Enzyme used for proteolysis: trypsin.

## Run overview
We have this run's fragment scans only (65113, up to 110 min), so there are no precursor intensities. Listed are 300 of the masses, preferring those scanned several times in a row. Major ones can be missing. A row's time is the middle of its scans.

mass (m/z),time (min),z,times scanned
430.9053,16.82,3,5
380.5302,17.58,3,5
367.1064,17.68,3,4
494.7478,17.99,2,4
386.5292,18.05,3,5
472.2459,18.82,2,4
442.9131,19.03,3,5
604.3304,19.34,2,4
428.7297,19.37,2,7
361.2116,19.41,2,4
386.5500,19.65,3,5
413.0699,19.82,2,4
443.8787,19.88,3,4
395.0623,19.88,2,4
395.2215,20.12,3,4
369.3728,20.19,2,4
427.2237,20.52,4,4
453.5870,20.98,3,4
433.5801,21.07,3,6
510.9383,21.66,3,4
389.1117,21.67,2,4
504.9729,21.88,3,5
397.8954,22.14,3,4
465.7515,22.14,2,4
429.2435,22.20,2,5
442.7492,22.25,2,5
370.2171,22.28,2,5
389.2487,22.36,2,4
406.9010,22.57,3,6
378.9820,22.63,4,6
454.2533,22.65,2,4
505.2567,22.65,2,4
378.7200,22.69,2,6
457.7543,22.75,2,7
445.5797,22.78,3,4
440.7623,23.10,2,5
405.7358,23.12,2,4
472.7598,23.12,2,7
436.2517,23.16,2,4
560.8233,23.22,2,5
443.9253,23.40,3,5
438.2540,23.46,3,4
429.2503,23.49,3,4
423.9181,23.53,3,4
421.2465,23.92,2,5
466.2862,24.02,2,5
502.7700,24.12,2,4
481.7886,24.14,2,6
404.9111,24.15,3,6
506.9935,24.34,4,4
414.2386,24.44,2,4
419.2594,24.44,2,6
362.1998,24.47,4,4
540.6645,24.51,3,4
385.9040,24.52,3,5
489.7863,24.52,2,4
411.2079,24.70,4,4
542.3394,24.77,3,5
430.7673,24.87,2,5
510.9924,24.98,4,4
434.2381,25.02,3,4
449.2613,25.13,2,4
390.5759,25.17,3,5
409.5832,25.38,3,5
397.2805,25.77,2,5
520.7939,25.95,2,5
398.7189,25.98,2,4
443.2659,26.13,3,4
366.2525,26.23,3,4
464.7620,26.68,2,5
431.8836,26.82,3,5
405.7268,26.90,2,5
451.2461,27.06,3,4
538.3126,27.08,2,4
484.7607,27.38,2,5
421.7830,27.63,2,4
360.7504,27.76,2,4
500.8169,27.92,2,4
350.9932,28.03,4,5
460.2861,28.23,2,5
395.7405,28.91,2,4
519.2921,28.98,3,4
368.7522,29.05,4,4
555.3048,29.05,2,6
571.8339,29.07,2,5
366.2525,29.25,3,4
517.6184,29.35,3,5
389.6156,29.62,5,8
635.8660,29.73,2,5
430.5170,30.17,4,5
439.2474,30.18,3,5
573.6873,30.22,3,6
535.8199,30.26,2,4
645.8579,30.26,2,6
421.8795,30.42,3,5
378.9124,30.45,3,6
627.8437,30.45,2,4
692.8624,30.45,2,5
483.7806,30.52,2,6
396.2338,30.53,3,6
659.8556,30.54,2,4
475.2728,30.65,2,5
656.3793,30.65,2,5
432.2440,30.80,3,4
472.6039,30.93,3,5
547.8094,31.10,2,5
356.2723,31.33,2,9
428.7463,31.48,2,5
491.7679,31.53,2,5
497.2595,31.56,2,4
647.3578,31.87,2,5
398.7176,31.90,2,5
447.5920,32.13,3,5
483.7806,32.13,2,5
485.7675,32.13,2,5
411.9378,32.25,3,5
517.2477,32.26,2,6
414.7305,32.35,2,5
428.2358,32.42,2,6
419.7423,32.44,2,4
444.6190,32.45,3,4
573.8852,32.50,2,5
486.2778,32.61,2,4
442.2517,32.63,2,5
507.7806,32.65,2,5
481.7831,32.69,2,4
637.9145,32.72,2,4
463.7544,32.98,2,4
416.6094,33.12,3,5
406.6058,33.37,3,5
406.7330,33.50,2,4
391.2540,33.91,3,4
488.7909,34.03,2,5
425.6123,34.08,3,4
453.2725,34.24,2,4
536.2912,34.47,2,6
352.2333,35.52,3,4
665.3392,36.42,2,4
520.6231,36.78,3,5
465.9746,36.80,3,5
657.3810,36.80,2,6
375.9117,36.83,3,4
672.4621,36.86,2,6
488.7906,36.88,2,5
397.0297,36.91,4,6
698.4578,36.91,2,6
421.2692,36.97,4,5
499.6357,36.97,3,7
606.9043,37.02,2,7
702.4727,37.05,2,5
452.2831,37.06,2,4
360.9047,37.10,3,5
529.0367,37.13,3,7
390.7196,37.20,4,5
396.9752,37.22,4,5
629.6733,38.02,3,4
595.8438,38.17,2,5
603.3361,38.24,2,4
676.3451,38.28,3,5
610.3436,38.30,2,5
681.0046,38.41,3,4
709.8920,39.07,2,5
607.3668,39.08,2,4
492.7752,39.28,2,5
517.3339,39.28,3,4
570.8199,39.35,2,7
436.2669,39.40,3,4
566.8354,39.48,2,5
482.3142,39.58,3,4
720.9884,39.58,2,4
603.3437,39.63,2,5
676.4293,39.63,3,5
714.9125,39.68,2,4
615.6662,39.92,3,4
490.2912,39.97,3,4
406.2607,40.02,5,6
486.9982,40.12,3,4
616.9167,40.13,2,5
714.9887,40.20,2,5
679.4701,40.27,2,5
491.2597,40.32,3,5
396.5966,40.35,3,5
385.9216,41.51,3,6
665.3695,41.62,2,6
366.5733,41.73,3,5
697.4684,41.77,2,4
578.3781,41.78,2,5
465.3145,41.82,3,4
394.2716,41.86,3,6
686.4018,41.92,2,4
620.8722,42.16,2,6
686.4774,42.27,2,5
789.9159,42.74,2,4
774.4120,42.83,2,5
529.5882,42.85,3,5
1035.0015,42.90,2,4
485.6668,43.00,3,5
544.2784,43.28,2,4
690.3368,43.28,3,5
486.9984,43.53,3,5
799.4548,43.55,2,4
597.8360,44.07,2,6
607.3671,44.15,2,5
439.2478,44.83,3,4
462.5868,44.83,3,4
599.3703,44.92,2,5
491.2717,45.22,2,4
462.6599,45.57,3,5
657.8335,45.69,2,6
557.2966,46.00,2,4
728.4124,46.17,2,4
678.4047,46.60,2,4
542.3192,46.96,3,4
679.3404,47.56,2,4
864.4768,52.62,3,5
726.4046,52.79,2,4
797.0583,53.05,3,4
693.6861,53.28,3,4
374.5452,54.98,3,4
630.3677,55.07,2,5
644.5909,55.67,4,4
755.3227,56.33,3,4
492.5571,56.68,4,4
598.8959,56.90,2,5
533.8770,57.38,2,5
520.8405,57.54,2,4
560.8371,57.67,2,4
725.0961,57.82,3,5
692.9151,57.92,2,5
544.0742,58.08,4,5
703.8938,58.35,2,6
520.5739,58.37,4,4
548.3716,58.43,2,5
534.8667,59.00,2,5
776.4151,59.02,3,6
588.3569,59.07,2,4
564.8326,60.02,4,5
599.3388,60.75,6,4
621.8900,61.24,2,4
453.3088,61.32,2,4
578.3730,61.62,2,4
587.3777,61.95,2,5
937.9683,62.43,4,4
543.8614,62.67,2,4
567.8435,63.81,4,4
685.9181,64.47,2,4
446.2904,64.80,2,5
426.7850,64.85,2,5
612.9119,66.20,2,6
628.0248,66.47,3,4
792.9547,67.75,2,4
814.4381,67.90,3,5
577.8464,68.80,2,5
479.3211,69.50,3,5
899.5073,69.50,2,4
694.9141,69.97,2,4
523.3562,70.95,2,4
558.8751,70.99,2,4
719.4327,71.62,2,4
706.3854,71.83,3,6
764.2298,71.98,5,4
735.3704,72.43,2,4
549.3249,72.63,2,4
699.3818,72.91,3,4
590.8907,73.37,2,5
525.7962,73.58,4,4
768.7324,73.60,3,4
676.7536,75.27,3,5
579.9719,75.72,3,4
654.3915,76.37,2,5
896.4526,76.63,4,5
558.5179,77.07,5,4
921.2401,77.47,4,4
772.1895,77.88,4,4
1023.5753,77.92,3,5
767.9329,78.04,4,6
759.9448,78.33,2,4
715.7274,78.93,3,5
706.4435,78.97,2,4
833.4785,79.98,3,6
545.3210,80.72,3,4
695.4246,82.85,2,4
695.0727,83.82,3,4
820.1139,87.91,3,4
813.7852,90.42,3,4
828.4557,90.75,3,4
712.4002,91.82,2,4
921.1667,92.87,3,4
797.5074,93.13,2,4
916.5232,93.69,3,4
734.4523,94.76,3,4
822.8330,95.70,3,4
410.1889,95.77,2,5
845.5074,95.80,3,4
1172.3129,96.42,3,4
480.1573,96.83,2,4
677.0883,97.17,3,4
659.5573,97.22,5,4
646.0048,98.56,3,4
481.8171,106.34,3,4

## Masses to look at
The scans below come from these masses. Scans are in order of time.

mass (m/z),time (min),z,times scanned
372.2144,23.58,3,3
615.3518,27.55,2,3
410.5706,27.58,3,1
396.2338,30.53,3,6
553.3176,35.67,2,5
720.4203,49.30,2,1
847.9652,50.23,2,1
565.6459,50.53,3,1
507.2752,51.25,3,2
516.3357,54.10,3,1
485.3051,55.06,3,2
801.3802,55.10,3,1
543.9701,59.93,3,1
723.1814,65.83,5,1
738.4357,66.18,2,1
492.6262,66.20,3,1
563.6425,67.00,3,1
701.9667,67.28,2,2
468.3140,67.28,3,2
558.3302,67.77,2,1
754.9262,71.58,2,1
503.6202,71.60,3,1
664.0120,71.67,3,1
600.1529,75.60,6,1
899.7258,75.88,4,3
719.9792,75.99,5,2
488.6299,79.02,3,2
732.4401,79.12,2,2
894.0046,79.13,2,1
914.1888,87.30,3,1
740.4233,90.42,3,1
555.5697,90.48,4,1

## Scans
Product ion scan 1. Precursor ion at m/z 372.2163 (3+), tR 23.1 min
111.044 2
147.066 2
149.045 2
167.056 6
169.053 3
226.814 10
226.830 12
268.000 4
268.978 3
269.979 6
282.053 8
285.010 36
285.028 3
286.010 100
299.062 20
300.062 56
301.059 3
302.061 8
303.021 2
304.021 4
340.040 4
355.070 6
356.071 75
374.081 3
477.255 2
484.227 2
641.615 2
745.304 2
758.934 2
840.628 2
Assignment: not identified

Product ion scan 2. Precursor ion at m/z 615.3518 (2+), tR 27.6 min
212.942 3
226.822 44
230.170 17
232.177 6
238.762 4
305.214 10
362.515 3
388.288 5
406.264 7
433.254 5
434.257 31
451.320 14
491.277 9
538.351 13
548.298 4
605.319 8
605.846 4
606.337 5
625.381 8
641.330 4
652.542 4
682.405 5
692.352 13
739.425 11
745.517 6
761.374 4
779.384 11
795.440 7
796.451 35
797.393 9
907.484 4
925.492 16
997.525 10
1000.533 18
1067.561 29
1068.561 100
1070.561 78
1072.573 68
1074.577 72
Assignment: (tmtpro)-EGGGSSK(tmtpro) (prob. 0.99)
Matched peaks:
305.214  intact tag
406.264  a1
434.257  b1
451.320  y1
491.277  b2
538.351  y2
548.298  b3
605.319  b4
625.381  y3
682.405  y4
692.352  b5
739.425  y5
761.374  b6-H2O
779.384  b6
796.451  y6

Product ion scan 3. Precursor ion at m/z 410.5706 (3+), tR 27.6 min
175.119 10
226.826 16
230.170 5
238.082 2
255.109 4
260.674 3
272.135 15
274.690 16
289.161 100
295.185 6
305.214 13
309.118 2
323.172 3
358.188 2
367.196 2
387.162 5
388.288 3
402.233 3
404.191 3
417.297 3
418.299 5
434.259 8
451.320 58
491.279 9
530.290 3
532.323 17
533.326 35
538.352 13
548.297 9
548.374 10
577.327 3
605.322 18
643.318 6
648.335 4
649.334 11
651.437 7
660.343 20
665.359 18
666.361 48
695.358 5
Same neutral mass as scan 2, in a different charge state and at about the same time. The peaks in common include that scan's b1, b2, b3, b4, y1 and y2.
Assignment: (tmtpro)-EGGGSSK(tmtpro) (prob. 0.99)
Matched peaks:
260.674  y2-H2O++
305.214  intact tag
434.259  b1
451.320  y1
491.279  b2
530.290  b3-H2O
538.352  y2
548.297  b3
577.327  a4
605.322  b4

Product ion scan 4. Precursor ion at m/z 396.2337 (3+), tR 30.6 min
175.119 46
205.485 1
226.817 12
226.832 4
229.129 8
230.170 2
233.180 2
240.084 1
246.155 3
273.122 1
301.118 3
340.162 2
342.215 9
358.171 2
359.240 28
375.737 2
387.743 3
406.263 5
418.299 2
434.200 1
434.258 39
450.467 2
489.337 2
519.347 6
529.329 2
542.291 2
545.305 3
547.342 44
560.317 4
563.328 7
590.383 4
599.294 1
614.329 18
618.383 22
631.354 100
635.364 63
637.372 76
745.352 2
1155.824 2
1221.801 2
Assignment: no reliable match

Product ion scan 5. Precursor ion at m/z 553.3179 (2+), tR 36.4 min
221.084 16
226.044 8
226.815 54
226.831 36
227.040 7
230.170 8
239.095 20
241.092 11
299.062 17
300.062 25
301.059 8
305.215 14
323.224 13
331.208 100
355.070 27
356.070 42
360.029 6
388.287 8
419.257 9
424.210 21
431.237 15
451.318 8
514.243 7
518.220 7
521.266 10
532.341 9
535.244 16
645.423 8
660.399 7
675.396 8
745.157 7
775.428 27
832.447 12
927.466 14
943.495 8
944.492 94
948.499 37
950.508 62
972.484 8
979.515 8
Assignment: (tmtpro)-NIQDGVR (prob. 0.90)
Matched peaks:
305.215  intact tag
331.208  y3
419.257  b1
532.341  b2
660.399  b3
775.428  b4
832.447  b5

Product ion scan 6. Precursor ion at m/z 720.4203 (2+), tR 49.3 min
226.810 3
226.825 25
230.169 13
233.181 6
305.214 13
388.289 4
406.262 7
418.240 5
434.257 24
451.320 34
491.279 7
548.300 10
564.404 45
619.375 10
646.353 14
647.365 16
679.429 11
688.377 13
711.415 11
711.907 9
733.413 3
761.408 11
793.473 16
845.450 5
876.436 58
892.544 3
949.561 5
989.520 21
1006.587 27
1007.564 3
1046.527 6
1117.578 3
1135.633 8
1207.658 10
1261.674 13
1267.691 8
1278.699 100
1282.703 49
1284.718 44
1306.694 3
Assignment: (tmtpro)-EGGVNDLK(tmtpro) (prob. 0.99)
Matched peaks:
305.214  intact tag
406.262  a1
434.257  b1
451.320  y1
491.279  b2
548.300  b3
564.404  y2
619.375  a4
647.365  b4
679.429  y3
711.415  p-H2O++
711.907  p-NH3++
733.413  a5
761.408  b5
793.473  y4
876.436  b6
892.544  y5
949.561  y6
989.520  b7
1006.587  y7

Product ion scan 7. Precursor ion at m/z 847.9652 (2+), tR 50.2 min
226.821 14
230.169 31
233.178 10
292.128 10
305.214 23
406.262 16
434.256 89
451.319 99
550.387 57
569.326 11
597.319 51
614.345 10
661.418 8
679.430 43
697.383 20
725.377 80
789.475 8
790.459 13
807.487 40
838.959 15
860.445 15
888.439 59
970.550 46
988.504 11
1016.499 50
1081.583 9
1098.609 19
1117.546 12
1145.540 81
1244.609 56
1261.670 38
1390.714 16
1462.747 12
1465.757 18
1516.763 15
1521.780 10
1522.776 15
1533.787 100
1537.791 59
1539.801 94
Assignment: (tmtpro)-EYQYQEVK(tmtpro) (prob. 0.99)
Matched peaks:
292.128  internal YQ
305.214  intact tag
406.262  a1
434.256  b1
451.319  y1
550.387  y2
569.326  a2
597.319  b2
661.418  y3-H2O
679.430  y3
697.383  a3
725.377  b3
789.475  y4-H2O
790.459  y4-NH3
807.487  y4
838.959  p-H2O++
860.445  a4
888.439  b4
970.550  y5
988.504  a5
1016.499  b5
1081.583  y6-NH3
1098.609  y6
1117.546  a6
1145.540  b6
1244.609  b7
1261.670  y7

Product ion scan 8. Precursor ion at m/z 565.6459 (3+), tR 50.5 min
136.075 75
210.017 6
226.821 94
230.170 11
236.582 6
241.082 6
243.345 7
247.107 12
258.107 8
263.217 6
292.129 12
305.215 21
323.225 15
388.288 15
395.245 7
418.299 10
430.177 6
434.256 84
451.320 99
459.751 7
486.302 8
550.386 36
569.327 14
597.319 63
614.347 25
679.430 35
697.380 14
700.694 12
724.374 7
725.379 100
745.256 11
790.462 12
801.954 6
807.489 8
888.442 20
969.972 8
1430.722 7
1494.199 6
The same neutral mass as scan 7, at another charge and at about the same time. Shared peaks include scan 7's b1, b2, b3, b4, y1, y2, y3 and y4.
Assignment: (tmtpro)-EYQYQEVK(tmtpro) (prob. 0.99)
Matched peaks:
136.075  Imm-Y
258.107  internal QE
292.129  internal YQ
305.215  intact tag
395.245  y4-H2O++
434.256  b1
451.320  y1
550.386  y2
569.327  a2
597.319  b2
679.430  y3
697.380  a3
725.379  b3
790.462  y4-NH3
807.489  y4
888.442  b4

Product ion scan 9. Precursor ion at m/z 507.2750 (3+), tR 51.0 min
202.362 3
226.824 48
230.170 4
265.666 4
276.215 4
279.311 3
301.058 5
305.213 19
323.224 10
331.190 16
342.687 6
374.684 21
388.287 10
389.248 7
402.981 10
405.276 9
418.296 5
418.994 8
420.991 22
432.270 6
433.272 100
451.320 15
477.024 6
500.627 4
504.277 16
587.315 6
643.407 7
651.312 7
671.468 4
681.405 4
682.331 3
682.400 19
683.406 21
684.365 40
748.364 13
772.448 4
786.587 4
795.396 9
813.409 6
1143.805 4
Assignment: (tmtpro)-QPLEPM(ox)DITR (prob. 0.99)
Matched peaks:
305.213  intact tag
342.687  y6-CH4SO++
374.684  y6++
389.248  y3
405.276  a1
433.272  b1
504.277  y4
587.315  y5-CH4SO
643.407  b3
651.312  y5
684.365  y6-CH4SO
748.364  y6
772.448  b4
813.409  y7-CH4SO

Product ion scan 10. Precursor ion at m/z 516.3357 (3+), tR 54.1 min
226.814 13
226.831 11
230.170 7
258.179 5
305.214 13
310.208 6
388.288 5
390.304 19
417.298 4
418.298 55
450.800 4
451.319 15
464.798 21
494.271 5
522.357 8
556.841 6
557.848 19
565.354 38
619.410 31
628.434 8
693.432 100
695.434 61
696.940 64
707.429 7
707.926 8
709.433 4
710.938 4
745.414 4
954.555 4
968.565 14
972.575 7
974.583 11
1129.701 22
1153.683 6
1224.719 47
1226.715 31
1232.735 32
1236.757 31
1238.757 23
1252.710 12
Assignment: (tmtpro)-LPLGSRPAK(tmtpro) (prob. 0.99)
Matched peaks:
305.214  intact tag
310.208  y3++
390.304  a1
418.298  b1
451.319  y1
464.798  b6++
522.357  y2
556.841  y8-NH3++
565.354  y8++
619.410  y3
628.434  b3
1129.701  y8

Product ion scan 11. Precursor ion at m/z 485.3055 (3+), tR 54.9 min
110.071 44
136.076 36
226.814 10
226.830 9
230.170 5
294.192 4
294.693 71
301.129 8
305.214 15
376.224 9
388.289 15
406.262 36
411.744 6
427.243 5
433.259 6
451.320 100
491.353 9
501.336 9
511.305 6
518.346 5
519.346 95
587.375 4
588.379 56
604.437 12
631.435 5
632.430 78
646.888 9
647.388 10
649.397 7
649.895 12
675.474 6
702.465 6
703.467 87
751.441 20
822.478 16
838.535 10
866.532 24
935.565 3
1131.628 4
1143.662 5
Assignment: (tmtpro)-TLIAYHK(tmtpro) (prob. 0.99)
Matched peaks:
110.071  Imm-H
136.076  Imm-Y
294.693  y2++
301.129  internal YH
305.214  intact tag
376.224  y3++
406.262  b1
411.744  y4++
451.320  y1
491.353  a2
501.336  b2-H2O
519.346  b2
588.379  y2
604.437  a3
632.430  b3
675.474  a4
703.467  b4
751.441  y3
822.478  y4
838.535  a5
866.532  b5
935.565  y5

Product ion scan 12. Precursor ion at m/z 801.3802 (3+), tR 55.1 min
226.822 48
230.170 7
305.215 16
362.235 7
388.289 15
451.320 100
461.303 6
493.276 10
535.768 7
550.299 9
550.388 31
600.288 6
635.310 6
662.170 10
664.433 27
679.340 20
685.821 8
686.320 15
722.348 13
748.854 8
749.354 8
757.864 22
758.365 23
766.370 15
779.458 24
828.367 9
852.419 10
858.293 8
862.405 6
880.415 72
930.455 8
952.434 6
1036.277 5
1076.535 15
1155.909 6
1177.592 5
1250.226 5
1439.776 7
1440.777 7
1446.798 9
Assignment: unassigned

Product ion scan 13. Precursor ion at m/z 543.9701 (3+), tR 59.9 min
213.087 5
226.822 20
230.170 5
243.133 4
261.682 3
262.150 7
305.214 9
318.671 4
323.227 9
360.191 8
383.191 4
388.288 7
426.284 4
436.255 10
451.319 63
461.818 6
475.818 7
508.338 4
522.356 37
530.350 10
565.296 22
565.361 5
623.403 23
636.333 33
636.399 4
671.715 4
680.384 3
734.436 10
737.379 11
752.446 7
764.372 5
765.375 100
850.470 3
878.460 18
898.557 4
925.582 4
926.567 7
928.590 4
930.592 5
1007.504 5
Assignment: (tmtpro)-MEAELETAK(tmtpro) (prob. 0.99)
Matched peaks:
243.133  internal EL
261.682  y2++
305.214  intact tag
436.255  b1
451.319  y1
522.356  y2
565.296  b2
623.403  y3
636.333  b3
734.436  y4-H2O
737.379  a4
752.446  y4
765.375  b4
850.470  a5
878.460  b5
1007.504  b6

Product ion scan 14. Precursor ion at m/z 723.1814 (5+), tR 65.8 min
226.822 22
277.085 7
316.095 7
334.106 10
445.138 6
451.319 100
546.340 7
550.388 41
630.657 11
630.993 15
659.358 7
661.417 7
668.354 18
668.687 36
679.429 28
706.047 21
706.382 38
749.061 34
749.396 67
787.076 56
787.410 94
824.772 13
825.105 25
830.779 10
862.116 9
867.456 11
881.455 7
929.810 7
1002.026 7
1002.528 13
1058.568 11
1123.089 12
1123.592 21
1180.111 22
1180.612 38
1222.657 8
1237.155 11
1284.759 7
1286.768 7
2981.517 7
Assignment: (tmtpro)-RAVIESENSAERDQLLENLQEGM(ox)EVK(tmtpro) (prob. 0.90)
Matched peaks:
277.085  internal M(ox)E
316.095  internal EGM(ox)-H2O
334.106  internal EGM(ox)
451.319  y1
550.388  y2
630.657  b14+++
630.993  b14+++ iso1
661.417  y3-H2O
668.354  b15+++
668.687  b15+++ iso1
679.429  y3
706.047  b16+++
706.382  b16+++ iso1
749.061  b17+++
749.396  b17+++ iso1
787.076  b18+++
787.410  b18+++ iso1
824.772  b19+++
825.105  b19+++ iso1
867.456  b20+++
881.455  b13++
1002.026  b15++
1002.528  b15++ iso1
1058.568  b16++
1123.089  b17++
1123.592  b17++ iso1
1180.111  b18++
1180.612  b18++ iso1

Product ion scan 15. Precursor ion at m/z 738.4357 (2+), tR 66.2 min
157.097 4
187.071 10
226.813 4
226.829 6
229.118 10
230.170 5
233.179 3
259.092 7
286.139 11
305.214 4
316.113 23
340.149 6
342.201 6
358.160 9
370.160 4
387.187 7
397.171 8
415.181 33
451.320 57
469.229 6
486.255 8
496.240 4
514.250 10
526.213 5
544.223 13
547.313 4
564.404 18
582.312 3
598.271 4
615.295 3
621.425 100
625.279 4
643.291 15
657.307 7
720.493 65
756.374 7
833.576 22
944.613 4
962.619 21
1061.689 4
Assignment: VGEEVEIVGIK(tmtpro) (prob. 0.99)
Matched peaks:
157.097  b2
187.071  internal GE
229.118  internal EV
259.092  internal EE
286.139  b3
305.214  intact tag
316.113  internal GEE
340.149  internal EEV-H2O
342.201  internal VEI
358.160  internal EEV
387.187  a4
397.171  b4-H2O
415.181  b4
451.320  y1
486.255  a5
496.240  b5-H2O
514.250  b5
564.404  y2
615.295  a6
621.425  y3
625.279  b6-H2O
643.291  b6
720.493  y4
756.374  b7
833.576  y5
944.613  y6-H2O
962.619  y6
1061.689  y7

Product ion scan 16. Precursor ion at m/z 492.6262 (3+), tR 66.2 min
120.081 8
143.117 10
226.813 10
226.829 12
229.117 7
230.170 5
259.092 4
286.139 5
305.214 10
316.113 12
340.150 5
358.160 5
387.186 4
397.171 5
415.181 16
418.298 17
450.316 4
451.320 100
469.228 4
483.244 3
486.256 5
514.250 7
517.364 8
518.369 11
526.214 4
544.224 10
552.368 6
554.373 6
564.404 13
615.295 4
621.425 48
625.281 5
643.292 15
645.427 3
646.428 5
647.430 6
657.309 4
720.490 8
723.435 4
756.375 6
Same neutral mass as scan 15, at another charge and at about the same time. Shared peaks include scan 15's b4, b5, b6, b7, y1, y2, y3 and y4.
Assignment: VGEEVEIVGIK(tmtpro) (prob. 0.99)
Matched peaks:
229.117  internal EV
259.092  internal EE
286.139  b3
305.214  intact tag
316.113  internal GEE
340.150  internal EEV-H2O
358.160  internal EEV
387.186  a4
397.171  b4-H2O
415.181  b4
451.320  y1
486.256  a5
514.250  b5
564.404  y2
615.295  a6
621.425  y3
625.281  b6-H2O
643.292  b6
720.490  y4
756.375  b7

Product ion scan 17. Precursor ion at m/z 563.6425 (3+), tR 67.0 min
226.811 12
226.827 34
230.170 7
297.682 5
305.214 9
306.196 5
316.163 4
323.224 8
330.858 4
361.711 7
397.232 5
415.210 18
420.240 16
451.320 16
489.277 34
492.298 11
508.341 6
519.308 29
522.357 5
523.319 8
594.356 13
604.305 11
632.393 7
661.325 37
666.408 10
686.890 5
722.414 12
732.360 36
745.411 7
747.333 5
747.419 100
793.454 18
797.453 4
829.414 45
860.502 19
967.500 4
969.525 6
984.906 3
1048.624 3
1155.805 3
Assignment: (tmtpro)-DVLDLPAGN(deam)GVSAR (prob. 0.99)
Matched peaks:
305.214  intact tag
316.163  y3-NH3
415.210  y9++
420.240  b1
489.277  y5
519.308  b2
604.305  y6
632.393  b3
661.325  y7
732.360  y8
747.419  b4
829.414  y9
860.502  b5

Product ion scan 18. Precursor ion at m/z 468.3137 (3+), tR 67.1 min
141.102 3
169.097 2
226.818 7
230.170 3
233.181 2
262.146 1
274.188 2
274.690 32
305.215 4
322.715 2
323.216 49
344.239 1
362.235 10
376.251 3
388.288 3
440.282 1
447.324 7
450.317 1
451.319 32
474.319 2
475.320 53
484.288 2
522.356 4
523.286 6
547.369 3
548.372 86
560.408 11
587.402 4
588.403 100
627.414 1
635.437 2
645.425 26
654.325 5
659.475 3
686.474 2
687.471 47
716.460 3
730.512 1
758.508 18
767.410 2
Assignment: (tmtpro)-GLIVAPPK(tmtpro) (prob. 0.99)
Matched peaks:
141.102  internal AP-CO
169.097  internal AP
274.690  y2++
305.215  intact tag
323.216  y3++
362.235  b1
447.324  a2
451.319  y1
475.320  b2
548.372  y2
560.408  a3
588.403  b3
627.414  y3-H2O
645.425  y3
659.475  a4
687.471  b4
716.460  y4
730.512  a5
758.508  b5

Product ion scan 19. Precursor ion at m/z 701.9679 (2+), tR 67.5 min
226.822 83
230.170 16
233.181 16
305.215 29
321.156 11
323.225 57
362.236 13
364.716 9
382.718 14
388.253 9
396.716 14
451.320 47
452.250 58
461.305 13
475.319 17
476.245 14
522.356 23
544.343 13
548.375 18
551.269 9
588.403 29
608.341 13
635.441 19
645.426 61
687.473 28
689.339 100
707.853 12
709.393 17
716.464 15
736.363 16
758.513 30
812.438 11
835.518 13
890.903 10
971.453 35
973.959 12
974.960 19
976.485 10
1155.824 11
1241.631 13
The same neutral mass as scan 18, at another charge and at about the same time. Shared peaks include scan 18's b2, b3, b4, b5, y1, y2, y3 and y4.
Assignment: (tmtpro)-GLIVAPPK(tmtpro) (prob. 0.99)
Matched peaks:
305.215  intact tag
362.236  b1
451.320  y1
475.319  b2
548.375  y2
588.403  b3
645.426  y3
687.473  b4
716.464  y4
758.513  b5

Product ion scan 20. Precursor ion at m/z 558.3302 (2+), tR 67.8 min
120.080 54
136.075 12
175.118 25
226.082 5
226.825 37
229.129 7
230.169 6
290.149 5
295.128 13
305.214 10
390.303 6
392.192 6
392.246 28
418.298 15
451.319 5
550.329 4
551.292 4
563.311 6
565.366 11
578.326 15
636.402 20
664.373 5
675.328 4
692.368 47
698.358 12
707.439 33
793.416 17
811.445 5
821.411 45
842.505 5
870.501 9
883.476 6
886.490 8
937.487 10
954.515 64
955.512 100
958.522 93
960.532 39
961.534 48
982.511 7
Assignment: (tmtpro)-LFAAYAR (prob. 0.99)
Matched peaks:
120.080  Imm-F
136.075  Imm-Y
175.118  y1
229.129  y2-NH3
290.149  internal FAA
305.214  intact tag
390.303  a1
392.192  y3-NH3
418.298  b1
551.292  y5
565.366  b2
636.402  b3
698.358  y6
707.439  b4
842.505  a5
870.501  b5

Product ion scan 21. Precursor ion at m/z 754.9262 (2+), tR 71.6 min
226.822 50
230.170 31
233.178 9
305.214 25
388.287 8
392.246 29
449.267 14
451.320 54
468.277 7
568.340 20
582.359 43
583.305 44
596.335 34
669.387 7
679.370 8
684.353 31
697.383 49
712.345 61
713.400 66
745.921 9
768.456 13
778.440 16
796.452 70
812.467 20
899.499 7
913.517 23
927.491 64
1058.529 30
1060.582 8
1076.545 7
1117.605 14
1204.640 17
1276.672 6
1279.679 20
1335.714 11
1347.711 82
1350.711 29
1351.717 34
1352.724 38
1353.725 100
Assignment: (tmtpro)-SGFTVMMK(tmtpro) (prob. 0.99)
Matched peaks:
305.214  intact tag
392.246  b1
449.267  b2
451.320  y1
568.340  a3
582.359  y2
596.335  b3
669.387  a4
679.370  b4-H2O
697.383  b4
713.400  y3
745.921  p-H2O++
768.456  a5
778.440  b5-H2O
796.452  b5
812.467  y4
899.499  a6
913.517  y5
927.491  b6
1058.529  b7
1060.582  y6
1117.605  y7

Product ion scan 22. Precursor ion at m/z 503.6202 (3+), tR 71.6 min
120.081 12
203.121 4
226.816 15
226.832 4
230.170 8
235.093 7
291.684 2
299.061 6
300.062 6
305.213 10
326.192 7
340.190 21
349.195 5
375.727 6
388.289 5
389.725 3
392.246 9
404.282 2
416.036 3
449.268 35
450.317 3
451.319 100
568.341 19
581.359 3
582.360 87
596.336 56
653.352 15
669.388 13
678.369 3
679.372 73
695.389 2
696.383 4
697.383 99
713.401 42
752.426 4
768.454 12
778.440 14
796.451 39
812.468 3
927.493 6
Same neutral mass as scan 21, at another charge and at about the same time. The peaks in common include that scan's b3, b4, b5, b6, y1, y2, y3 and y4.
Assignment: (tmtpro)-SGFTVMMK(tmtpro) (prob. 0.99)
Matched peaks:
120.081  Imm-F
291.684  y2++
305.213  intact tag
392.246  b1
449.268  b2
451.319  y1
568.341  a3
582.360  y2
596.336  b3
669.388  a4
679.372  b4-H2O
695.389  y3-H2O
697.383  b4
713.401  y3
768.454  a5
778.440  b5-H2O
796.451  b5
812.468  y4
927.493  b6

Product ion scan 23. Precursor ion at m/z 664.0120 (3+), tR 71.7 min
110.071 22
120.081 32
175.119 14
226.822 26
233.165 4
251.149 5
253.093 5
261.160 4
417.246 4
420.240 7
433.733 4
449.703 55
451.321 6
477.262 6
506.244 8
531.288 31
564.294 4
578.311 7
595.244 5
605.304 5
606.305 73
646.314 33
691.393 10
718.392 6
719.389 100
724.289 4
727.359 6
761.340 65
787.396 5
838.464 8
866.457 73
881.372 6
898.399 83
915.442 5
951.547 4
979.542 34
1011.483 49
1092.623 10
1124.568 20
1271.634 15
Assignment: (tmtpro)-DGEIFLLHDDNLER (prob. 0.99)
Matched peaks:
110.071  Imm-H
120.081  Imm-F
175.119  y1
233.165  internal IF-CO
251.149  internal LH
253.093  internal HD
261.160  internal IF
417.246  y3
420.240  b1
449.703  y7++
477.262  b2
506.244  y8++
531.288  y4
578.311  a3
606.305  b3
646.314  y5
691.393  a4
719.389  b4
761.340  y6
787.396  b11++
838.464  a5
866.457  b5
881.372  y7-NH3
898.399  y7
951.547  a6
979.542  b6
1011.483  y8
1092.623  b7
1124.568  y9
1271.634  y10

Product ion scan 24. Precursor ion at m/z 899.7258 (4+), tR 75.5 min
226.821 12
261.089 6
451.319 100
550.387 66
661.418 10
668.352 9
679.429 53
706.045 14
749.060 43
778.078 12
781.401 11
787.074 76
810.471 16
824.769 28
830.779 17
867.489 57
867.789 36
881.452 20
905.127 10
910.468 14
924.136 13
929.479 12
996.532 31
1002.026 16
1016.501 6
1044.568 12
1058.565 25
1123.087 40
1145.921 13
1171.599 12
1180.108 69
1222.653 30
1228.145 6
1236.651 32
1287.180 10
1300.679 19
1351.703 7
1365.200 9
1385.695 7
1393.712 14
Compared with scan 14, this peptide measures about 16.00 Da lighter. Recurring here: that scan's b17++, b17+++, b18++, b18+++, b19+++, y1, y2 and y3.
Assignment: (tmtpro)-RAVIESENSAERDQLLENLQEGMEVK(tmtpro) (prob. 0.90)
Matched peaks:
261.089  internal ME
451.319  y1
550.387  y2
661.418  y3-H2O
668.352  b15+++
679.429  y3
706.045  b16+++
749.060  b17+++
787.074  b18+++
810.471  y4
824.769  b19+++
867.489  y5
881.452  b13++
910.468  b21+++
929.479  b22+++
996.532  y6
1002.026  b15++
1058.565  b16++
1123.087  b17++
1171.599  b18-NH3++
1180.108  b18++
1228.145  b19-NH3++
1236.651  b19++
1300.679  b20++
1365.200  b21++
1393.712  b22++

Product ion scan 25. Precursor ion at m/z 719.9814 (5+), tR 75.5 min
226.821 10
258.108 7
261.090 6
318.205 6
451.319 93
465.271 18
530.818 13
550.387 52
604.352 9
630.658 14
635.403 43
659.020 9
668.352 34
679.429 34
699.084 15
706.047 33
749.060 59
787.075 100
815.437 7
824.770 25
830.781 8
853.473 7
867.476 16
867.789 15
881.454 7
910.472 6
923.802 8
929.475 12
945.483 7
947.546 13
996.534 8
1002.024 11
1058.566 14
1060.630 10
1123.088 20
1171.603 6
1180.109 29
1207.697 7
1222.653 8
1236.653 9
The same neutral mass as scan 24, in a different charge state and at about the same time. The peaks in common include scan 24's b19++, b19+++, b21+++, b22+++, y1, y2, y3 and y6.
Assignment: (tmtpro)-RAVIESENSAERDQLLENLQEGMEVK(tmtpro) (prob. 0.99)
Matched peaks:
258.108  internal QE
261.090  internal ME
451.319  y1
550.387  y2
630.658  b14+++
668.352  b15+++
679.429  y3
706.047  b16+++
749.060  b17+++
787.075  b18+++
824.770  b19+++
881.454  b13++
910.472  b21+++
929.475  b22+++
945.483  b14++
996.534  y6
1002.024  b15++
1058.566  b16++
1123.088  b17++
1171.603  b18-NH3++
1180.109  b18++
1236.653  b19++
Another precursor seems to contribute: (tmtpro)-VIQGTSGLFVAM(ox)PSK(tmtpro)/3 at m/z 720.42, with y3 635.403, y5 853.473, b7 947.546, b8 1060.630, b9 1207.697

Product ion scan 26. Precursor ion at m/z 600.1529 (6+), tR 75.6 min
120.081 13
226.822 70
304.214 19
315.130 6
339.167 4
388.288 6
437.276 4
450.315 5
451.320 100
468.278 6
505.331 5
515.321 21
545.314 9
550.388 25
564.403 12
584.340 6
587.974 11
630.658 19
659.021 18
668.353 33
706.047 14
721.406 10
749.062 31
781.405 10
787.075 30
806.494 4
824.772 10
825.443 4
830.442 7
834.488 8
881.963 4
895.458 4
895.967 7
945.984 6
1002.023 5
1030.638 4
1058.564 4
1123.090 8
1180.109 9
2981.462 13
Same neutral mass as scan 24, at another charge and at about the same time. The peaks in common include that scan's b16+++, b17++, b17+++, b18++, b18+++, b19+++, y1 and y2.
Assignment: (tmtpro)-RAVIESENSAERDQLLENLQEGMEVK(tmtpro) (prob. 0.90)
Matched peaks:
315.130  internal QEG
437.276  b5++
451.320  y1
515.321  b2-NH3
545.314  b7++
550.388  y2
587.974  b13+++
630.658  b14+++
668.353  b15+++
706.047  b16+++
749.062  b17+++
787.075  b18+++
824.772  b19+++
1002.023  b15++
1058.564  b16++
1123.090  b17++
1180.109  b18++

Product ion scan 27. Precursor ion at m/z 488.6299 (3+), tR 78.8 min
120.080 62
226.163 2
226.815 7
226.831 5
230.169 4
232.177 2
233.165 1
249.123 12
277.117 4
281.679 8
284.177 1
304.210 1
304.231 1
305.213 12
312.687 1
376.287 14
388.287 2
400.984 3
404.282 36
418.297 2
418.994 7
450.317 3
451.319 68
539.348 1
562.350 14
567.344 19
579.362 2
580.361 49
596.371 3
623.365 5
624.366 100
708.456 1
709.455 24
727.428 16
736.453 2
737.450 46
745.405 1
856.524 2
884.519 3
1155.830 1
Assignment: (tmtpro)-VYGLFEK(tmtpro) (prob. 0.99)
Matched peaks:
120.080  Imm-F
226.163  y1++
249.123  internal FE-CO
277.117  internal FE
281.679  y2-H2O++
305.213  intact tag
376.287  a1
404.282  b1
451.319  y1
539.348  a2
562.350  y2-H2O
567.344  b2
580.361  y2
596.371  a3
624.366  b3
709.455  a4
727.428  y3
737.450  b4
856.524  a5
884.519  b5

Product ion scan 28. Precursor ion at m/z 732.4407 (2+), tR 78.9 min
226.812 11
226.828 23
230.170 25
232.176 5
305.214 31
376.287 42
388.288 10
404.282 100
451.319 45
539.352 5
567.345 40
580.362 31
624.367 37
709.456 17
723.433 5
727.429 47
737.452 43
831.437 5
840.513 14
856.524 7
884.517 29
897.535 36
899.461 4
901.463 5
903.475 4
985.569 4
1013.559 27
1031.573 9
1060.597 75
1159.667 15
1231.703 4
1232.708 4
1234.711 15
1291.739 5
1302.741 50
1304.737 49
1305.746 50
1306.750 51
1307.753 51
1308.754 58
Same neutral mass as scan 27, at another charge and at about the same time. The peaks in common include that scan's b1, b2, b3, b4, b5, y1, y2 and y3.
Assignment: (tmtpro)-VYGLFEK(tmtpro) (prob. 0.99)
Matched peaks:
305.214  intact tag
376.287  a1
404.282  b1
451.319  y1
539.352  a2
567.345  b2
580.362  y2
624.367  b3
709.456  a4
723.433  p-H2O++
727.429  y3
737.452  b4
840.513  y4
856.524  a5
884.517  b5
897.535  y5
985.569  a6
1013.559  b6
1060.597  y6

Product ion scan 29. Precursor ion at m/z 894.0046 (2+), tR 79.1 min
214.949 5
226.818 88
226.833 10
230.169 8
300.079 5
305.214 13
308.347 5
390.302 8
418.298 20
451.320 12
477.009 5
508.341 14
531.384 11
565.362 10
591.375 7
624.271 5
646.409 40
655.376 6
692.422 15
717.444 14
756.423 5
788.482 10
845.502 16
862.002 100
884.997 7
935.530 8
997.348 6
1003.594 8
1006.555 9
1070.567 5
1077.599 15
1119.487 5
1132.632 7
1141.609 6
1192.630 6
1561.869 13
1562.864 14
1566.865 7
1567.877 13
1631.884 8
Assignment: (tmtpro)-LLDAAGWTM(ox)GK(tmtpro) (prob. 0.99)
Matched peaks:
305.214  intact tag
390.302  a1
418.298  b1
451.320  y1
508.341  y2
531.384  b2
591.375  y3-CH4SO
646.409  b3
655.376  y3
692.422  y4-CH4SO
717.444  b4
756.423  y4
788.482  b5
845.502  b6
862.002  p-CH4SO++
884.997  p-H2O++
935.530  y6-CH4SO
1070.567  y7
1077.599  y8-CH4SO
1132.632  b8
1141.609  y8
1192.630  y9-CH4SO

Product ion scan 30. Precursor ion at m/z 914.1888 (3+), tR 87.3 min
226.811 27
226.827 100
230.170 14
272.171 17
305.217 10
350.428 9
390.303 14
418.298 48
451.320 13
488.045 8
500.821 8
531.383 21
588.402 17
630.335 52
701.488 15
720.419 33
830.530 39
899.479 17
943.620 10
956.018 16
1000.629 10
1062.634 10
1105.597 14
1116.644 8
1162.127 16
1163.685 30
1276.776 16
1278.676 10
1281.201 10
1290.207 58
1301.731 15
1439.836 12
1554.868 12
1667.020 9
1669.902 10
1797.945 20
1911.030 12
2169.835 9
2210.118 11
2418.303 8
Assignment: (tmtpro)-ILGLEIGADDYITK(tmtpro)PFNPR (prob. 0.99)
Matched peaks:
272.171  y2
390.303  a1
418.298  b1
531.383  b2
588.402  b3
630.335  y5
701.488  b4
720.419  y9++
830.530  b5
899.479  y13++
943.620  b6
956.018  y14++
1000.629  b7
1062.634  y6
1105.597  y17++
1162.127  y18++
1163.685  y7
1276.776  y8
1301.731  b10
1439.836  y9
1554.868  y10
1669.902  y11
1797.945  y13
1911.030  y14

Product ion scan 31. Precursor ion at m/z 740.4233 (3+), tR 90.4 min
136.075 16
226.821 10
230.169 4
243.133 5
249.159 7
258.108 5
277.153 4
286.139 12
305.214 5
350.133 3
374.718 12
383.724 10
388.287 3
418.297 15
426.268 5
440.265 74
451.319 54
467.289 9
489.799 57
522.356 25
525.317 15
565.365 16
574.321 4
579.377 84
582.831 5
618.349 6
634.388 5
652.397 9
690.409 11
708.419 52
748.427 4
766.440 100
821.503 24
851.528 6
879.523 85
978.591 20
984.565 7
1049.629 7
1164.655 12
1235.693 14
Assignment: (tmtpro)-LFSNLVADAYLEGAK(tmtpro) (prob. 0.99)
Matched peaks:
136.075  Imm-Y
243.133  internal LE
249.159  internal YL-CO
258.108  internal ADA
277.153  internal YL
286.139  internal VAD
305.214  intact tag
350.133  internal DAY
418.297  b1
451.319  y1
522.356  y2
565.365  b2
579.377  y3
634.388  b3-H2O
652.397  b3
690.409  y4-H2O
708.419  y4
748.427  b4-H2O
766.440  b4
821.503  y5
851.528  a5
879.523  b5
978.591  b6
984.565  y6
1049.629  b7
1164.655  b8
1235.693  b9

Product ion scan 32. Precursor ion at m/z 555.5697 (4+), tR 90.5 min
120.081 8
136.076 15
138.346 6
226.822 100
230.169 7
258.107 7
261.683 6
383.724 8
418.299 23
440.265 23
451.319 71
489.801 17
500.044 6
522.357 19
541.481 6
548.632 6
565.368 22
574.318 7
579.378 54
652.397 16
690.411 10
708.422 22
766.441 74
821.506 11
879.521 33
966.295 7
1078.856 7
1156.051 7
The same neutral mass as scan 31, in a different charge state and at about the same time. The peaks in common include that scan's b3, b4, b5, y1, y2, y3, y4 and y5.
Assignment: (tmtpro)-LFSNLVADAYLEGAK(tmtpro) (prob. 0.99)
Matched peaks:
120.081  Imm-F
136.076  Imm-Y
258.107  internal ADA
261.683  y2++
418.299  b1
451.319  y1
522.357  y2
565.368  b2
579.378  y3
652.397  b3
690.411  y4-H2O
708.422  y4
766.441  b4
821.506  y5
879.521  b5

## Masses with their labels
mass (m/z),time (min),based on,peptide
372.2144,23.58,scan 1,not assigned
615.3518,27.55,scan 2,(tmtpro)-EGGGSSK(tmtpro)
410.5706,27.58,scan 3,(tmtpro)-EGGGSSK(tmtpro)
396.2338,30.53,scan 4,not assigned
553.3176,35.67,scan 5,(tmtpro)-NIQDGVR
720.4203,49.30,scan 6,(tmtpro)-EGGVNDLK(tmtpro)
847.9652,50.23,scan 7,(tmtpro)-EYQYQEVK(tmtpro)
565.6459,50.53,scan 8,(tmtpro)-EYQYQEVK(tmtpro)
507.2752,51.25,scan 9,(tmtpro)-QPLEPM(ox)DITR
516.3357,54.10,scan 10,(tmtpro)-LPLGSRPAK(tmtpro)
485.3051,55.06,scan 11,(tmtpro)-TLIAYHK(tmtpro)
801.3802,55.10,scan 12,not assigned
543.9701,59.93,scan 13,(tmtpro)-MEAELETAK(tmtpro)
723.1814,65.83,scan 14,(tmtpro)-RAVIESENSAERDQLLENLQEGM(ox)EVK(tmtpro)
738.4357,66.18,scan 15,VGEEVEIVGIK(tmtpro)
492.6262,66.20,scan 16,VGEEVEIVGIK(tmtpro)
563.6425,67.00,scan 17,(tmtpro)-DVLDLPAGN(deam)GVSAR
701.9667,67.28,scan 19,(tmtpro)-GLIVAPPK(tmtpro)
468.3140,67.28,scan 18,(tmtpro)-GLIVAPPK(tmtpro)
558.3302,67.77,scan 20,(tmtpro)-LFAAYAR
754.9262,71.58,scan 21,(tmtpro)-SGFTVMMK(tmtpro)
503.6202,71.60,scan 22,(tmtpro)-SGFTVMMK(tmtpro)
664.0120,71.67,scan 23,(tmtpro)-DGEIFLLHDDNLER
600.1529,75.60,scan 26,(tmtpro)-RAVIESENSAERDQLLENLQEGMEVK(tmtpro)
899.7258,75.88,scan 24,(tmtpro)-RAVIESENSAERDQLLENLQEGMEVK(tmtpro)
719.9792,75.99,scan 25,(tmtpro)-RAVIESENSAERDQLLENLQEGMEVK(tmtpro)
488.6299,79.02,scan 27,(tmtpro)-VYGLFEK(tmtpro)
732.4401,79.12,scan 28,(tmtpro)-VYGLFEK(tmtpro)
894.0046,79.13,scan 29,(tmtpro)-LLDAAGWTM(ox)GK(tmtpro)
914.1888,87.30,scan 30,(tmtpro)-ILGLEIGADDYITK(tmtpro)PFNPR
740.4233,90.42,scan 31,(tmtpro)-LFSNLVADAYLEGAK(tmtpro)
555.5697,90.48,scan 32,(tmtpro)-LFSNLVADAYLEGAK(tmtpro)